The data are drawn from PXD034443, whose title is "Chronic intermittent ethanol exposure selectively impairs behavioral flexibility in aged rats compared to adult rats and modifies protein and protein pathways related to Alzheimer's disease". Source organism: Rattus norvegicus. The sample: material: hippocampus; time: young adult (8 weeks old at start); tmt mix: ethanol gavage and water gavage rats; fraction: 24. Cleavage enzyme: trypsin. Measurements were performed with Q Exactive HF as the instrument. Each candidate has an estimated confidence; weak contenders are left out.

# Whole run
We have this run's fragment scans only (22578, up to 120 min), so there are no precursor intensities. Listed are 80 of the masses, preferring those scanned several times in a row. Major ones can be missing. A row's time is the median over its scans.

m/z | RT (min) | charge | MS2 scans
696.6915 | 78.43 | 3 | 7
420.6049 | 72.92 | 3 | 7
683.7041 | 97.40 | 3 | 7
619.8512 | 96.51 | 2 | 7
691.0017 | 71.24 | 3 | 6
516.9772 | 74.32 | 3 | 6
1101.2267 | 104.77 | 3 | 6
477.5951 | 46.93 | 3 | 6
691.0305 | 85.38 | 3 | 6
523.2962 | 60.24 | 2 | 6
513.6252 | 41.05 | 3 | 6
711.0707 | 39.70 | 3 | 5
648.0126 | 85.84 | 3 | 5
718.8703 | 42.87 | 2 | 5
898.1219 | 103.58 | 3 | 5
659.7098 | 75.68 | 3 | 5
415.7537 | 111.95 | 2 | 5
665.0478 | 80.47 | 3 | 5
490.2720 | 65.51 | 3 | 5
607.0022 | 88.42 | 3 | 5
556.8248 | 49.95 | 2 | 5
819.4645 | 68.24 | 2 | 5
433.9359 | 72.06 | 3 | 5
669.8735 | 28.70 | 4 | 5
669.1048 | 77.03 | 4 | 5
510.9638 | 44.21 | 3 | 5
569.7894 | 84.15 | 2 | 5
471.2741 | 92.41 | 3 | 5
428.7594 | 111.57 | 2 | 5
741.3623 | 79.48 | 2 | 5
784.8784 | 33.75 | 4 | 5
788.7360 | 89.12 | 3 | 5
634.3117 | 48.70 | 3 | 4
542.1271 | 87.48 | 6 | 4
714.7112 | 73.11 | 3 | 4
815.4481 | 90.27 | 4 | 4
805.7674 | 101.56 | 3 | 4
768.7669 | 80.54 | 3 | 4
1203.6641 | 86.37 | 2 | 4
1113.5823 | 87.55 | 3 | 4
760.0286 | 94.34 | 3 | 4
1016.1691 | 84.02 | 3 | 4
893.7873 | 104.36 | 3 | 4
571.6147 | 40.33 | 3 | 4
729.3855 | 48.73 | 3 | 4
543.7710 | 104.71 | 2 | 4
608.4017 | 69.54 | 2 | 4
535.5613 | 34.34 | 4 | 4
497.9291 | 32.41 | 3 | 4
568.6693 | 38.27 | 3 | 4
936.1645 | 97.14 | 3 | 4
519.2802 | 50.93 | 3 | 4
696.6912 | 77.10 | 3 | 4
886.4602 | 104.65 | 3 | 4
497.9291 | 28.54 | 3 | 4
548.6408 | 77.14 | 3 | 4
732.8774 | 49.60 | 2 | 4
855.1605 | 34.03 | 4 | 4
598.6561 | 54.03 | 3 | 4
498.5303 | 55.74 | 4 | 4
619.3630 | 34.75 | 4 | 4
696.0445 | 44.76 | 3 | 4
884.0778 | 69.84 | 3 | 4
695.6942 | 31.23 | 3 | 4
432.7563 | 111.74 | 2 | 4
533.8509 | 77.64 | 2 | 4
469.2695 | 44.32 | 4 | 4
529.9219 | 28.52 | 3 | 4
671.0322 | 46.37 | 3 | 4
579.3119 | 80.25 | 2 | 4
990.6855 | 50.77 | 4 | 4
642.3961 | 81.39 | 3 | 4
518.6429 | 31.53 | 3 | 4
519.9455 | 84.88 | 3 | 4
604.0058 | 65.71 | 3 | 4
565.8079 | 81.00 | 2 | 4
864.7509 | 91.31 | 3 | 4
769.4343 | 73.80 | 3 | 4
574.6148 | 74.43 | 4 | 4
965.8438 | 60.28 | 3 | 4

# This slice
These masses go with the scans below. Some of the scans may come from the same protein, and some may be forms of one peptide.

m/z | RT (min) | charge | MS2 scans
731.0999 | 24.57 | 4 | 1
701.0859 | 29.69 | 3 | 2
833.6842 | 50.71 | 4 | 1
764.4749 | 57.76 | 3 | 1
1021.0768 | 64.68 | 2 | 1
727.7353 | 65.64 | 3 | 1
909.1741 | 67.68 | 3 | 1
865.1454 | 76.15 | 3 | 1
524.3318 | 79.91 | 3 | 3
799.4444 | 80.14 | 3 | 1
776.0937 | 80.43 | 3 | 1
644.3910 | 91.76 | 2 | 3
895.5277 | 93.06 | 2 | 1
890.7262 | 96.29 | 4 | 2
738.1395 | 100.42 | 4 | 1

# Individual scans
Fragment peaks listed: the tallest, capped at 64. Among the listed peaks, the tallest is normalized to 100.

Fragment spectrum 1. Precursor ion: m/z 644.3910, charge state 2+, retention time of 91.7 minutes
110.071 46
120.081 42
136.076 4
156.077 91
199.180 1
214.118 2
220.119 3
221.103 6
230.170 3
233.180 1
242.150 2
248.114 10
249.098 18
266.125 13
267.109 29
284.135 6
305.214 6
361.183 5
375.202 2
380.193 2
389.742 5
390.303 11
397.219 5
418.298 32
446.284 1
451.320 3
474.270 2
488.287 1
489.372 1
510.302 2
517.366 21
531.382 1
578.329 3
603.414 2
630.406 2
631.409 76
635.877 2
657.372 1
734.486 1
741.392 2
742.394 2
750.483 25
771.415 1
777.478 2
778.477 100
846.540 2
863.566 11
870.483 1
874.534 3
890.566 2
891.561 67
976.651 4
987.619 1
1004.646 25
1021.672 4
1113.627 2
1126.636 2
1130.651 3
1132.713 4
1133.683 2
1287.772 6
Assigned peaks: 156.077 -> y1 +H, 284.135 -> y2 +Q, 397.219 -> y3 +L, 510.302 -> y4 +L, 657.372 -> y5 +F, 771.415 -> y6 +N, 870.483 -> y7 +V, 418.298 -> b1 +[+304.2071]-I, 517.366 -> b2 +V, 631.409 -> b3 +N, 778.477 -> b4 +F, 891.561 -> b5 +L, 1004.646 -> b6 +L, 1132.713 -> b7 +Q, 266.125 -> y2-H2O, 267.109 -> y2-NH3, 380.193 -> y3-NH3, 874.534 -> b5-NH3, 987.619 -> b6-NH3, 390.303 -> a1, 489.372 -> a2, 603.414 -> a3, 750.483 -> a4, 863.566 -> a5, 976.651 -> a6, 635.877 -> p-NH3^2+, 1287.772 -> p, 214.118 -> internal-VN, 242.150 -> internal-LQ, 375.202 -> internal-NFL, 474.270 -> internal-VNFL, 488.287 -> internal-NFLL, 110.071 -> imm H, 120.081 -> imm F, 305.214 -> cleaved tag
Best hit: [+304.2071]-IVNFLLQH (0.99)
Source protein: Ankyrin-3 (Ank3, O70511)

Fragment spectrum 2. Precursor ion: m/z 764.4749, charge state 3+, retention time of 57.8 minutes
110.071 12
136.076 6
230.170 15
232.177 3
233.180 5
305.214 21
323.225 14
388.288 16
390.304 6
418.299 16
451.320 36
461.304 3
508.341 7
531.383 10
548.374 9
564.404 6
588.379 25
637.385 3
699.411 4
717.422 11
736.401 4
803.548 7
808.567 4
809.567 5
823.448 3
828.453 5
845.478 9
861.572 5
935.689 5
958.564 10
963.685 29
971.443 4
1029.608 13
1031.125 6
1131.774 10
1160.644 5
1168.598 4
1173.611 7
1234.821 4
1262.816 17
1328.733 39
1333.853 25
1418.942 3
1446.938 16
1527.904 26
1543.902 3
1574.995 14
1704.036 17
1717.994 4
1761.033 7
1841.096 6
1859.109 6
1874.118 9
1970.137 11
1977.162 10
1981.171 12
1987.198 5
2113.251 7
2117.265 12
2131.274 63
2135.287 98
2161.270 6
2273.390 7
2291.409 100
Assigned peaks: 451.320 -> y1 +K[+304.2071], 588.379 -> y2 +H, 717.422 -> y3 +E, 845.478 -> y4 +Q, 958.564 -> y5 +L, 1029.608 -> y6 +A, 1160.644 -> y7 +M, 1328.733 -> y9 +PA, 1761.033 -> y10 +K[+304.2071], 1874.118 -> y11 +L, 418.299 -> b1 +[+304.2071]-I, 531.383 -> b2 +L, 963.685 -> b3 +K[+304.2071], 1131.774 -> b5 +PA, 1262.816 -> b6 +M, 1333.853 -> b7 +A, 1446.938 -> b8 +L, 1574.995 -> b9 +Q, 1704.036 -> b10 +E, 1841.096 -> b11 +H, 699.411 -> y3-H2O, 828.453 -> y4-NH3, 390.304 -> a1, 935.689 -> a3, 1234.821 -> a6, 1418.942 -> a8, 2291.409 -> p, 110.071 -> imm H, 305.214 -> cleaved tag
Best hit: [+304.2071]-ILK[+304.2071]PAMALQEHK[+304.2071] (0.99)
Source protein: Ankyrin-3 (Ank3, O70511)

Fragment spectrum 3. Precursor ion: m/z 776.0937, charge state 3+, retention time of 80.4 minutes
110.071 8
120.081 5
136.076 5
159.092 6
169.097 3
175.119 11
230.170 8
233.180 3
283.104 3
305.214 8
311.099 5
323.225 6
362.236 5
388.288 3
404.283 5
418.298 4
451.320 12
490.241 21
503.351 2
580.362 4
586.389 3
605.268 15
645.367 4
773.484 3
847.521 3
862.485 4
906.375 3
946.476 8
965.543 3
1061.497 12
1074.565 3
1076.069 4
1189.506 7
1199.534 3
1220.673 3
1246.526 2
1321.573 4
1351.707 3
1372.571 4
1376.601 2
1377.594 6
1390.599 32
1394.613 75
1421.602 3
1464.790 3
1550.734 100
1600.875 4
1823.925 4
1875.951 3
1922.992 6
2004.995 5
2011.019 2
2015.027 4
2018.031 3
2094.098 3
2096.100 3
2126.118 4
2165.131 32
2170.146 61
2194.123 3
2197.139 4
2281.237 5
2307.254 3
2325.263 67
Assigned peaks: 451.320 -> y1 +K[+304.2071], 1220.673 -> y8, 1351.707 -> y9 +M, 1464.790 -> y10 +I, 1823.925 -> y13 +TEE, 1922.992 -> y14 +V, 404.283 -> b1 +[+304.2071]-V, 503.351 -> b2 +V, 862.485 -> b5 +TEE, 1875.951 -> b14, 586.389 -> b3-H2O, 305.214 -> cleaved tag
Best hit: [+304.2071]-VVTEEIMTTTTITEK[+304.2071] plus a sodium ion in place of a proton (+21.982 Da), site not determined (0.40); else other (0.60)
Source protein: Ankyrin-3 (Ank3, O70511), if the peptide is right

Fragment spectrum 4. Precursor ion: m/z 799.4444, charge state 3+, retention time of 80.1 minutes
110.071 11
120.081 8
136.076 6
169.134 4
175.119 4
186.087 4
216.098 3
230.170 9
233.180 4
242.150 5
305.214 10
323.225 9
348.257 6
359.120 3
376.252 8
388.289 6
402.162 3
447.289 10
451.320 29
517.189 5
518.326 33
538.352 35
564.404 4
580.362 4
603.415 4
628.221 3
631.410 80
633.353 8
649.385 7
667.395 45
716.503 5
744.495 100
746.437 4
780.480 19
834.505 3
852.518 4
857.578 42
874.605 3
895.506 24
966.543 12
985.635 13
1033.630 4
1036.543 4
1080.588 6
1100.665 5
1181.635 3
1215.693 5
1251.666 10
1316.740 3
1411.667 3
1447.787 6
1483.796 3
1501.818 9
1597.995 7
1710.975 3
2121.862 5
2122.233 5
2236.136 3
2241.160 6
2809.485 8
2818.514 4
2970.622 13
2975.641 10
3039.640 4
Assigned peaks: 451.320 -> y1 +K[+304.2071], 538.352 -> y2 +S, 667.395 -> y3 +E, 780.480 -> y4 +I, 895.506 -> y5 +D, 966.543 -> y6 +A, 1080.588 -> y7 +N, 1181.635 -> y8 +T, 376.252 -> b1 +[+304.2071]-A, 447.289 -> b2 +A, 518.326 -> b3 +A, 631.410 -> b4 +L, 744.495 -> b5 +L, 857.578 -> b6 +L, 985.635 -> b7 +Q, 1100.665 -> b8 +N[+0.9840], 1215.693 -> b9 +D, 1316.740 -> b10 +T, 1501.818 -> b12 +NA, 649.385 -> y3-H2O, 1483.796 -> b12-H2O, 348.257 -> a1, 603.415 -> a4, 716.503 -> a5, 186.087 -> internal-NA, 216.098 -> internal-TN, 242.150 -> internal-LQ, 359.120 -> internal-QN[+0.9840]D, 402.162 -> internal-DTNA, 305.214 -> cleaved tag
Best hit: [+304.2071]-AAALLLQN[+0.9840]DTNADIESK[+304.2071] (0.99)
Source protein: Ankyrin-3 (Ank3, O70511)

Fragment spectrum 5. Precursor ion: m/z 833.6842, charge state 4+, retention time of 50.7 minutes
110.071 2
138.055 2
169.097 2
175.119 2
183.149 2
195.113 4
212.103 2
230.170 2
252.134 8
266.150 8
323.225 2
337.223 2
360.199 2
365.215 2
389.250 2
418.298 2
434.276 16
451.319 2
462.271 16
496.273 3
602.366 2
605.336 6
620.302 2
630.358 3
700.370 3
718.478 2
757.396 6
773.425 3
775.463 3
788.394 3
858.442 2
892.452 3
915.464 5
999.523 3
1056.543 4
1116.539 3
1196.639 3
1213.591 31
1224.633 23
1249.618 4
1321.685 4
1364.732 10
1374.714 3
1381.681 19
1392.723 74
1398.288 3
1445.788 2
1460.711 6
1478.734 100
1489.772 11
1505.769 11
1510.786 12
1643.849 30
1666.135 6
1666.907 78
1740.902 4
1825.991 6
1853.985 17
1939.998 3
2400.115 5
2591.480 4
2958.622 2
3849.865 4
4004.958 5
Assigned peaks: 175.119 -> y1 +R, 360.199 -> y4 +AGG, 700.370 -> y8, 757.396 -> y9 +G, 858.442 -> y10 +T, 915.464 -> y11 +G, 1116.539 -> y13 +NS, 1213.591 -> y14 +P, 1381.681 -> y16 +PA, 1478.734 -> y17 +P, 1939.998 -> y22, 605.336 -> b2 +[+304.2071]-HY, 773.425 -> b4 +PA, 999.523 -> b6 +PE, 1056.543 -> b7 +G, 1224.633 -> b9 +PA, 1321.685 -> b10 +P, 1392.723 -> b11 +A, 1489.772 -> b12 +P, 1643.849 -> b14 +PG, 1740.902 -> b15 +P, 1853.985 -> b16 +L, 1460.711 -> y17-H2O, 1374.714 -> b11-H2O, 1196.639 -> a9, 1364.732 -> a11, 1825.991 -> a16, 169.097 -> internal-PA, 195.113 -> internal-PP, 212.103 -> internal-PN, 252.134 -> internal-PPG, 266.150 -> internal-PAP, 462.271 -> internal-PPGPL, 110.071 -> imm H
Best hit: [+304.2071]-HYPAPEGPAPAPPGPLPPAPNSGTGPSGVAGGR (0.99)
Source protein: IQ motif and Sec7 domain ArfGEF 2 (Iqsec2, A0A8I6GKX8)

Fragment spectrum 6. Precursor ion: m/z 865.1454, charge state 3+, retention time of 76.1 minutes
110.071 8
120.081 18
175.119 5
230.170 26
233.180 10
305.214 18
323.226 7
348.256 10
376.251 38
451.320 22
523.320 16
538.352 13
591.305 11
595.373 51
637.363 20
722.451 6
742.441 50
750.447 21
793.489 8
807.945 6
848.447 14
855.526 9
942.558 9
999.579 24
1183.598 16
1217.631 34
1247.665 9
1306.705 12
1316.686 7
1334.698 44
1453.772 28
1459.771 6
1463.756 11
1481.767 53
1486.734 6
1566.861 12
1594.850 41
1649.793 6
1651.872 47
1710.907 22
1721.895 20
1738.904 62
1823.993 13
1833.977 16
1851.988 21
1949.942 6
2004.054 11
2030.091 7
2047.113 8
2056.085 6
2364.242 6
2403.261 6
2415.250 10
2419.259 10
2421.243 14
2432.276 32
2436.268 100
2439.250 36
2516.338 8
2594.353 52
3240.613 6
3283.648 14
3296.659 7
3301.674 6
Assigned peaks: 451.320 -> y1 +K[+304.2071], 538.352 -> y2 +S, 595.373 -> y3 +G, 742.441 -> y4 +F, 855.526 -> y5 +L, 942.558 -> y6 +S, 999.579 -> y7 +G, 1721.895 -> y14, 1247.665 -> b9, 1334.698 -> b10 +S, 1481.767 -> b11 +F, 1594.850 -> b12 +L, 1651.872 -> b13 +G, 1738.904 -> b14 +S, 1851.988 -> b15 +L, 2056.085 -> b17 +FG, 1316.686 -> b10-H2O, 1463.756 -> b11-H2O, 1833.977 -> b15-H2O, 1306.705 -> a10, 1453.772 -> a11, 1566.861 -> a12, 1710.907 -> a14, 1823.993 -> a15, 120.081 -> imm F, 305.214 -> cleaved tag
Best hit: [+304.2071]-SQRPVSNSSSFLGSLFGSK[+304.2071] (0.99)
Source protein: IQ motif and Sec7 domain ArfGEF 2 (Iqsec2, A0A8I6GKX8)

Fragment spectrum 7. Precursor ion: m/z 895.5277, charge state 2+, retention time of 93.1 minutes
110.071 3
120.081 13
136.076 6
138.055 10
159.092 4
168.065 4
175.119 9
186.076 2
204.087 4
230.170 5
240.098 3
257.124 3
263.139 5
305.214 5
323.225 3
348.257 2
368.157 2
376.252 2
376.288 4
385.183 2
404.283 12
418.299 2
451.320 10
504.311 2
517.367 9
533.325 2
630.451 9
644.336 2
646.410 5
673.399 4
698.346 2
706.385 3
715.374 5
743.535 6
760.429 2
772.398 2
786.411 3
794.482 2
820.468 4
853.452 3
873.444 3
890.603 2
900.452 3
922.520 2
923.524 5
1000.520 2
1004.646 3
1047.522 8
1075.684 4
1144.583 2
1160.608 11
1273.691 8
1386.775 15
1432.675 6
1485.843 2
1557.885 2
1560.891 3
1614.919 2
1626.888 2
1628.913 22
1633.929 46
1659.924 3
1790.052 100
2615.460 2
Assigned peaks: 175.119 -> y1 +R, 715.374 -> y6, 786.411 -> y7 +A, 900.452 -> y8 +N, 1047.522 -> y9 +F, 1160.608 -> y10 +I, 1273.691 -> y11 +I, 1386.775 -> y12 +L, 404.283 -> b1 +[+304.2071]-V, 517.367 -> b2 +L, 630.451 -> b3 +I, 743.535 -> b4 +I, 890.603 -> b5 +F, 1004.646 -> b6 +N, 1075.684 -> b7 +A, 698.346 -> y6-NH3, 376.288 -> a1, 1790.052 -> p, 120.081 -> imm F, 305.214 -> cleaved tag
Best hit: [+304.2071]-VLIIFNAPSLQDR (0.99)
Source protein: IQ motif and Sec7 domain ArfGEF 2 (Iqsec2, A0A8I6GKX8)

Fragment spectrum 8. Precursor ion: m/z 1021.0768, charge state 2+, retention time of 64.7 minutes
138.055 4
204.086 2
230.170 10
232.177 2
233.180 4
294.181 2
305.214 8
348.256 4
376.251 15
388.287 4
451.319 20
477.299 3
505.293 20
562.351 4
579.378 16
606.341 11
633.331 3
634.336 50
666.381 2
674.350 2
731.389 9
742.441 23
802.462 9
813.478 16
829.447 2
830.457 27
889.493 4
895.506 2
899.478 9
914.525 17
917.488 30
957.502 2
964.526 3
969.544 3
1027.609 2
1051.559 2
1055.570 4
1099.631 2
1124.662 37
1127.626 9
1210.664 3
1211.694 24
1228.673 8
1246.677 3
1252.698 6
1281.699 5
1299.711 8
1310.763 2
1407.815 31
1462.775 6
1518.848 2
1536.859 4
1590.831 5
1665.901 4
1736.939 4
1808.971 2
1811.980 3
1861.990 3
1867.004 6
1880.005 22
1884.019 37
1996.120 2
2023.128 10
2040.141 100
Assigned peaks: 451.319 -> y1 +K[+304.2071], 579.378 -> y2 +Q, 742.441 -> y3 +Y, 813.478 -> y4 +A, 914.525 -> y5 +T, 1027.609 -> y6 +L, 1124.662 -> y7 +P, 1211.694 -> y8 +S, 1310.763 -> y9 +V, 1407.815 -> y10 +P, 1536.859 -> y11 +E, 1665.901 -> y12 +E, 376.251 -> b1 +[+304.2071]-A, 505.293 -> b2 +E, 634.336 -> b3 +E, 731.389 -> b4 +P, 830.457 -> b5 +V, 917.488 -> b6 +S, 1127.626 -> b8 +PL, 1228.673 -> b9 +T, 1299.711 -> b10 +A, 1462.775 -> b11 +Y, 1590.831 -> b12 +Q, 562.351 -> y2-NH3, 1518.848 -> y11-H2O, 899.478 -> b6-H2O, 1210.664 -> b9-H2O, 1281.699 -> b10-H2O, 348.256 -> a1, 477.299 -> a2, 802.462 -> a5, 889.493 -> a6, 1099.631 -> a8, 674.350 -> internal-PLTAYQ, 305.214 -> cleaved tag
Best hit: [+304.2071]-AEEPVSPLTAYQK[+304.2071] (0.99)
Source protein: Ankyrin-3 (Ank3, O70511)

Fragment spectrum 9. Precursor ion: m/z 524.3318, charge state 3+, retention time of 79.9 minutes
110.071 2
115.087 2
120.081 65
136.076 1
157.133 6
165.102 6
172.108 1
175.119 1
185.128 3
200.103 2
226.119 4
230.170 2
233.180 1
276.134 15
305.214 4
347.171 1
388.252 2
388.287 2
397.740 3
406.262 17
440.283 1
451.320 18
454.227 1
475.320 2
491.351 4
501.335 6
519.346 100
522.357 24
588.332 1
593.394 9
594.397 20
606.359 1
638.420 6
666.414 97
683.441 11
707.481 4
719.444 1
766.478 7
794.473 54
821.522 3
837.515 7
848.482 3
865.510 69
Assigned peaks: 451.320 -> y1 +K[+304.2071], 522.357 -> y2 +A, 593.394 -> y3 +A, 406.262 -> b1 +[+304.2071]-T, 519.346 -> b2 +I, 666.414 -> b3 +F, 794.473 -> b4 +Q, 865.510 -> b5 +A, 501.335 -> b2-H2O, 848.482 -> b5-NH3, 491.351 -> a2, 638.420 -> a3, 766.478 -> a4, 837.515 -> a5, 157.133 -> internal-AI-CO, 172.108 -> internal-QA-CO, 185.128 -> internal-AI, 200.103 -> internal-QA, 276.134 -> internal-FQ, 347.171 -> internal-FQA, 120.081 -> imm F, 305.214 -> cleaved tag
Best hit: [+304.2071]-TIFQAIAAK[+304.2071] (0.99)
Source protein: 6-phosphogluconate dehydrogenase, decarboxylating (Pgd, P85968)

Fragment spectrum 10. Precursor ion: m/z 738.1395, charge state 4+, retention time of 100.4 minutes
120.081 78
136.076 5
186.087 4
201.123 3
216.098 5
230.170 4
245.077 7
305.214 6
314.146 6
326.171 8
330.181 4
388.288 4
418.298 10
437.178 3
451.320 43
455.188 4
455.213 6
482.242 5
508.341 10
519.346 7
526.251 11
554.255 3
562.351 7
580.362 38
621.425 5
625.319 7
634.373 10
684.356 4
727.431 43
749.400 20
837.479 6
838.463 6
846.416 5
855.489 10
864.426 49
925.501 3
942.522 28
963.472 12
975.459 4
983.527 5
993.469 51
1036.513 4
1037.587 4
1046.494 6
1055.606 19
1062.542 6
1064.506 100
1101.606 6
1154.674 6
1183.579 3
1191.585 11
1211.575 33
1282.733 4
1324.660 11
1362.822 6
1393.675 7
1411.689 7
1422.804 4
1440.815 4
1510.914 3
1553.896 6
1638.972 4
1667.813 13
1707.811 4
Assigned peaks: 451.320 -> y1 +K[+304.2071], 580.362 -> y2 +E, 727.431 -> y3 +F, 855.489 -> y4 +Q, 942.522 -> y5 +S, 1055.606 -> y6 +L, 1154.674 -> y7 +V, 1282.733 -> y9 +GA, 418.298 -> b1 +[+304.2071]-L, 519.346 -> b2 +T, 634.373 -> b3 +D, 749.400 -> b4 +D, 864.426 -> b5 +D, 993.469 -> b6 +E, 1064.506 -> b7 +A, 1211.575 -> b8 +F, 1324.660 -> b9 +L, 1411.689 -> b10 +S, 1667.813 -> b13 +ANA, 562.351 -> y2-H2O, 837.479 -> y4-H2O, 838.463 -> y4-NH3, 925.501 -> y5-NH3, 1037.587 -> y6-H2O, 846.416 -> b5-H2O, 975.459 -> b6-H2O, 1046.494 -> b7-H2O, 1393.675 -> b10-H2O, 1707.811 -> b14-NH3, 1036.513 -> a7, 1183.579 -> a8, 186.087 -> internal-AN, 201.123 -> internal-LS, 216.098 -> internal-SQ, 245.077 -> internal-DE, 314.146 -> internal-ANAG, 120.081 -> imm F, 305.214 -> cleaved tag
Best hit: [+304.2071]-LTDDDEAFLSANAGAVLSQFEK[+304.2071] (0.99)
Source protein: Protein LZIC (Lzic, Q5PQN7)

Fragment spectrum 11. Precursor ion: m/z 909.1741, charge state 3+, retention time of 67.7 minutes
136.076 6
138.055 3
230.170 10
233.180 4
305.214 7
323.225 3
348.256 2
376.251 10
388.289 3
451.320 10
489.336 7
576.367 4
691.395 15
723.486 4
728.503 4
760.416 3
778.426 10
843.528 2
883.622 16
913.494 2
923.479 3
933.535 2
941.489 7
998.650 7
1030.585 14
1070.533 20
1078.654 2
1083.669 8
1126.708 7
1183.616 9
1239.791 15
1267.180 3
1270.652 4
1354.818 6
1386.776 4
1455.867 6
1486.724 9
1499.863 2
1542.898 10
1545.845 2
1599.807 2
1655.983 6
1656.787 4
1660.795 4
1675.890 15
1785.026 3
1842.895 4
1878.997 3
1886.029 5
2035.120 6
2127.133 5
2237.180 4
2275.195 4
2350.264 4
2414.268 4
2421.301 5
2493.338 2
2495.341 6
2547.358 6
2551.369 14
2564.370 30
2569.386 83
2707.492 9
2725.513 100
Assigned peaks: 451.320 -> y1 +K[+304.2071], 883.622 -> y2 +K[+304.2071], 998.650 -> y3 +D, 1126.708 -> y4 +Q, 1239.791 -> y5 +L, 1354.818 -> y6 +D, 1455.867 -> y7 +T, 1542.898 -> y8 +S, 1655.983 -> y9 +L, 1785.026 -> y10 +E, 2035.120 -> y12 +SY, 2237.180 -> y14 +SD, 2350.264 -> y15 +L, 376.251 -> b1 +[+304.2071]-A, 489.336 -> b2 +L, 576.367 -> b3 +S, 691.395 -> b4 +D, 778.426 -> b5 +S, 941.489 -> b6 +Y, 1070.533 -> b7 +E, 1183.616 -> b8 +L, 1270.652 -> b9 +S, 1486.724 -> b11 +TD, 1599.807 -> b12 +L, 1842.895 -> b14 +QD, 2275.195 -> b15 +K[+304.2071], 760.416 -> b5-H2O, 923.479 -> b6-H2O, 348.256 -> a1, 913.494 -> a6, 2725.513 -> p, 136.076 -> imm Y, 305.214 -> cleaved tag
Best hit: [+304.2071]-ALSDSYELSTDLQDK[+304.2071]K[+304.2071] (0.99)
Source protein: IQ motif and Sec7 domain ArfGEF 2 (Iqsec2, A0A8I6GKX8)

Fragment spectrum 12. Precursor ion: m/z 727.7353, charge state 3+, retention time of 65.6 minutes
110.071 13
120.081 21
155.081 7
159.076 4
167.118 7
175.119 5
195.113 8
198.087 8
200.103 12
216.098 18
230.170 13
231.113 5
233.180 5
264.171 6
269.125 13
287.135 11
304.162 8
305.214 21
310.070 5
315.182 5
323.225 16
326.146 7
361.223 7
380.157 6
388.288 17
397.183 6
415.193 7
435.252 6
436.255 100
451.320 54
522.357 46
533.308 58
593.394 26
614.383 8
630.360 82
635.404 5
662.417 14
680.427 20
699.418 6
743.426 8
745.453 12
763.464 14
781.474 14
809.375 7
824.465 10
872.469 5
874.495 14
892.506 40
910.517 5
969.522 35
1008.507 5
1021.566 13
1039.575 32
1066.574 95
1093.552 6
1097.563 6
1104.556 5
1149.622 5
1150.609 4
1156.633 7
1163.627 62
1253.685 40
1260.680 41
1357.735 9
Assigned peaks: 451.320 -> y1 +K[+304.2071], 614.383 -> y2 +Y, 743.426 -> y3 +E, 872.469 -> y4 +E, 969.522 -> y5 +P, 1066.574 -> y6 +P, 1163.627 -> y7 +P, 1260.680 -> y8 +P, 1357.735 -> y9 +P, 436.255 -> b1 +[+304.2071]-M, 533.308 -> b2 +P, 630.360 -> b3 +P, 824.465 -> b5 +PP, 167.118 -> internal-PP-CO, 195.113 -> internal-PP, 305.214 -> cleaved tag
Best hit: [+304.2071]-MPPPPPPPPPEEYK[+304.2071] (0.99)
Source protein: IQ motif and Sec7 domain ArfGEF 2 (Iqsec2, A0A8I6GKX8)

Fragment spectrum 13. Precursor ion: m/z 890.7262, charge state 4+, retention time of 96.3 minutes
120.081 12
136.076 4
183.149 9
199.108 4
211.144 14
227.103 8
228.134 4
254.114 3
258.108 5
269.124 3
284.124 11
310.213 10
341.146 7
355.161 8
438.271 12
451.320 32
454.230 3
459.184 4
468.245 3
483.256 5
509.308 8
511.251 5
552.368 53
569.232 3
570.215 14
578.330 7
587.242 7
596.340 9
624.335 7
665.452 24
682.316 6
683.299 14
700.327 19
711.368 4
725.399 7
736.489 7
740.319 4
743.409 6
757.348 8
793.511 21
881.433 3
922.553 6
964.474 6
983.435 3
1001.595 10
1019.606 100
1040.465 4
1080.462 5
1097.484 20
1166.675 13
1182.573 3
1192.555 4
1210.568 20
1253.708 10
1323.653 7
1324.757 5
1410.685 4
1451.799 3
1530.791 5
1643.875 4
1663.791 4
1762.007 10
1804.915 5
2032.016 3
Assigned peaks: 451.320 -> y1 +K[+304.2071], 552.368 -> y2 +T, 665.452 -> y3 +L, 736.489 -> y4 +A, 793.511 -> y5 +G, 922.553 -> y6 +E, 1019.606 -> y7 +P, 1166.675 -> y8 +F, 1253.708 -> y9 +S, 1762.007 -> y14, 258.108 -> b2 +QE, 459.184 -> b4 +SN, 587.242 -> b5 +Q, 700.327 -> b6 +I, 757.348 -> b7 +G, 983.435 -> b9 +PE, 1040.465 -> b10 +G, 1097.484 -> b11 +G, 1210.568 -> b12 +I, 1323.653 -> b13 +L, 1410.685 -> b14 +S, 1001.595 -> y7-H2O, 569.232 -> b5-H2O, 570.215 -> b5-NH3, 682.316 -> b6-H2O, 683.299 -> b6-NH3, 740.319 -> b7-NH3, 1080.462 -> b11-NH3, 1192.555 -> b12-H2O, 1182.573 -> a12, 183.149 -> internal-PL-CO, 199.108 -> internal-PE-CO, 211.144 -> internal-PL, 227.103 -> internal-PE, 228.134 -> internal-VQ, 284.124 -> internal-GPE, 310.213 -> internal-VPL, 341.146 -> internal-GPEG, 355.161 -> internal-PEGA, 438.271 -> internal-PLVQ, 454.230 -> internal-PEGGI, 468.245 -> internal-PEGAL, 509.308 -> internal-PLVQA, 596.340 -> internal-PLVQAS, 120.081 -> imm F
Best hit: QESNQIGPEGGILSSTTVPLVQASFPEGALTK[+304.2071] (0.99)
Source protein: Ankyrin-3 (Ank3, O70511)

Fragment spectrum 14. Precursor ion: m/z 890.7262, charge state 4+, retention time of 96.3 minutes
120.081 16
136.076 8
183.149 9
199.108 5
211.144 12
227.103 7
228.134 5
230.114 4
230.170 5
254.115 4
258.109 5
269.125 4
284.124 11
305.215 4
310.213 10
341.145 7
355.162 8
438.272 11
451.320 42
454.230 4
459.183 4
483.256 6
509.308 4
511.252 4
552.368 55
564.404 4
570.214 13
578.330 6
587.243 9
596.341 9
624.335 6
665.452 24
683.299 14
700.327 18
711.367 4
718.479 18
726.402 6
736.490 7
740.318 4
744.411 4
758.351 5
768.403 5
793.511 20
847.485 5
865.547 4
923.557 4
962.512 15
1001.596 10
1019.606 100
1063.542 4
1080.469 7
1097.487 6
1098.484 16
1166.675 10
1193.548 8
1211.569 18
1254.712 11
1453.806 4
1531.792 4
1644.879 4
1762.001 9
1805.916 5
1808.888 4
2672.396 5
Same precursor as scan 13 and at about the same time. Recurring here: scan 13's y1, y2, y3, y4, y5, y7, y8 and y14.
Assigned peaks: 451.320 -> y1 +K[+304.2071], 552.368 -> y2 +T, 665.452 -> y3 +L, 736.490 -> y4 +A, 793.511 -> y5 +G, 1019.606 -> y7 +PE, 1166.675 -> y8 +F, 1762.001 -> y14, 258.109 -> b2 +QE, 459.183 -> b4 +SN, 587.243 -> b5 +Q, 700.327 -> b6 +I, 1097.487 -> b11, 718.479 -> y4-H2O, 1001.596 -> y7-H2O, 570.214 -> b5-NH3, 683.299 -> b6-NH3, 740.318 -> b7-NH3, 1080.469 -> b11-NH3, 1193.548 -> b12-NH3, 230.114 -> a2, 183.149 -> internal-PL-CO, 199.108 -> internal-PE-CO, 211.144 -> internal-PL, 227.103 -> internal-PE, 228.134 -> internal-VQ, 284.124 -> internal-GPE, 310.213 -> internal-VPL, 341.145 -> internal-GPEG, 355.162 -> internal-PEGA, 438.272 -> internal-PLVQ, 454.230 -> internal-PEGGI, 509.308 -> internal-PLVQA, 596.341 -> internal-PLVQAS, 120.081 -> imm F, 305.215 -> cleaved tag
Best hit: QESNQIGPEGGILSSTTVPLVQASFPEGALTK[+304.2071] (0.90)
Source protein: Ankyrin-3 (Ank3, O70511)

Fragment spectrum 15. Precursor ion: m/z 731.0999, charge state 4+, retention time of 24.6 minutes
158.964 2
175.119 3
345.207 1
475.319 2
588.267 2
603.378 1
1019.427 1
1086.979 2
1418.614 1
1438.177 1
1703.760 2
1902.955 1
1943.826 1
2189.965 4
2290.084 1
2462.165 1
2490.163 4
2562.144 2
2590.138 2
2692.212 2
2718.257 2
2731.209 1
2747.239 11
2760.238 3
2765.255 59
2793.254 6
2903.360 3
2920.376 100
Assigned peaks: 175.119 -> y1 +R, 1019.427 -> y8, 588.267 -> y9^2+ +R, 1418.614 -> y11 +NE, 1703.760 -> y13 +RE, 2189.965 -> y17, 475.319 -> b2 +[+304.2071]-GL, 603.378 -> b3 +Q, 1902.955 -> b13, 2290.084 -> b16 +EEE, 2490.163 -> b18 +AE, 1943.826 -> y15-NH3, 1086.979 -> y17-NH3^2+, 2462.165 -> a18
Best hit: [+304.2071]-GLQETQQERENEREEEAEQER (0.99)
Source protein: Neurosecretory protein VGF (Vgf, P20156)

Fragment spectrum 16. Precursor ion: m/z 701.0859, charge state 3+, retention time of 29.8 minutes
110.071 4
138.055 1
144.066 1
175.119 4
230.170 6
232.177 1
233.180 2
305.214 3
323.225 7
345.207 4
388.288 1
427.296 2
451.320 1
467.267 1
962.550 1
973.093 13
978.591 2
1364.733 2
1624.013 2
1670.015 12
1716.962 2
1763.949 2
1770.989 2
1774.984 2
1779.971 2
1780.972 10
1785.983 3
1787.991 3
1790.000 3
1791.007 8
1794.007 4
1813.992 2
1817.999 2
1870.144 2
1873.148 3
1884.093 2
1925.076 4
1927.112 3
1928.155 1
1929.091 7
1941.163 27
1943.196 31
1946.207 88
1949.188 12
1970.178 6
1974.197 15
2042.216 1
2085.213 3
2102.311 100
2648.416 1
Assigned peaks: 175.119 -> y1 +R, 978.591 -> y5, 1364.733 -> y8 +QEE, 1927.112 -> b8, 305.214 -> cleaved tag
Best hit: [+304.2071]-K[+304.2071]QEEEEIK[+304.2071]R (0.90)
Source protein: IQ motif and Sec7 domain ArfGEF 2 (Iqsec2, A0A8I6GKX8)

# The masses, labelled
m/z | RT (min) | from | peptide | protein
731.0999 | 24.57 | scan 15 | [+304.2071]-GLQETQQERENEREEEAEQER | Vgf
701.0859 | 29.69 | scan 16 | [+304.2071]-K[+304.2071]QEEEEIK[+304.2071]R | Iqsec2
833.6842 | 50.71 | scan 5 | [+304.2071]-HYPAPEGPAPAPPGPLPPAPNSGTGPSGVAGGR | Iqsec2
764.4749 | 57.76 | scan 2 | [+304.2071]-ILK[+304.2071]PAMALQEHK[+304.2071] | Ank3
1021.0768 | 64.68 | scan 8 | [+304.2071]-AEEPVSPLTAYQK[+304.2071] | Ank3
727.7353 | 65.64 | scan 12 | [+304.2071]-MPPPPPPPPPEEYK[+304.2071] | Iqsec2
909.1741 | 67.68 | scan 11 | [+304.2071]-ALSDSYELSTDLQDK[+304.2071]K[+304.2071] | Iqsec2
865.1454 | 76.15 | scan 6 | [+304.2071]-SQRPVSNSSSFLGSLFGSK[+304.2071] | Iqsec2
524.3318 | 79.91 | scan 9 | [+304.2071]-TIFQAIAAK[+304.2071] | Pgd
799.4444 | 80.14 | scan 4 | [+304.2071]-AAALLLQN[+0.9840]DTNADIESK[+304.2071] | Ank3
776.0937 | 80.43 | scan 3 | [+304.2071]-VVTEEIMTTTTITEK[+304.2071] + a sodium ion in place of a proton (+21.982 Da) (site open) (only a guess) | Ank3, if the peptide is right
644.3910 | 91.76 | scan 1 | [+304.2071]-IVNFLLQH | Ank3
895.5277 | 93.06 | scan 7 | [+304.2071]-VLIIFNAPSLQDR | Iqsec2
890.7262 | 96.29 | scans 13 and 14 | QESNQIGPEGGILSSTTVPLVQASFPEGALTK[+304.2071] | Ank3
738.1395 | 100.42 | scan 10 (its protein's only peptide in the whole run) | [+304.2071]-LTDDDEAFLSANAGAVLSQFEK[+304.2071] | Lzic (rests on one peptide)

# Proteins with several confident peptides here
- Scans 1, 2, 4, 8, 13 and 14: 5 peptides of Ankyrin-3 (Ank3, O70511). These scans cover residues 217-233, 753-760, 1150-1181, 2058-2069 and 2539-2551 of its 2622 residues. Scan 3 may belong here too.
- Scans 5, 6, 7, 11, 12 and 16: 6 peptides of IQ motif and Sec7 domain ArfGEF 2 (Iqsec2, A0A8I6GKX8). These scans cover residues 307-315, 318-333, 647-679, 1057-1069 and 1180-1212 of its 1488 residues.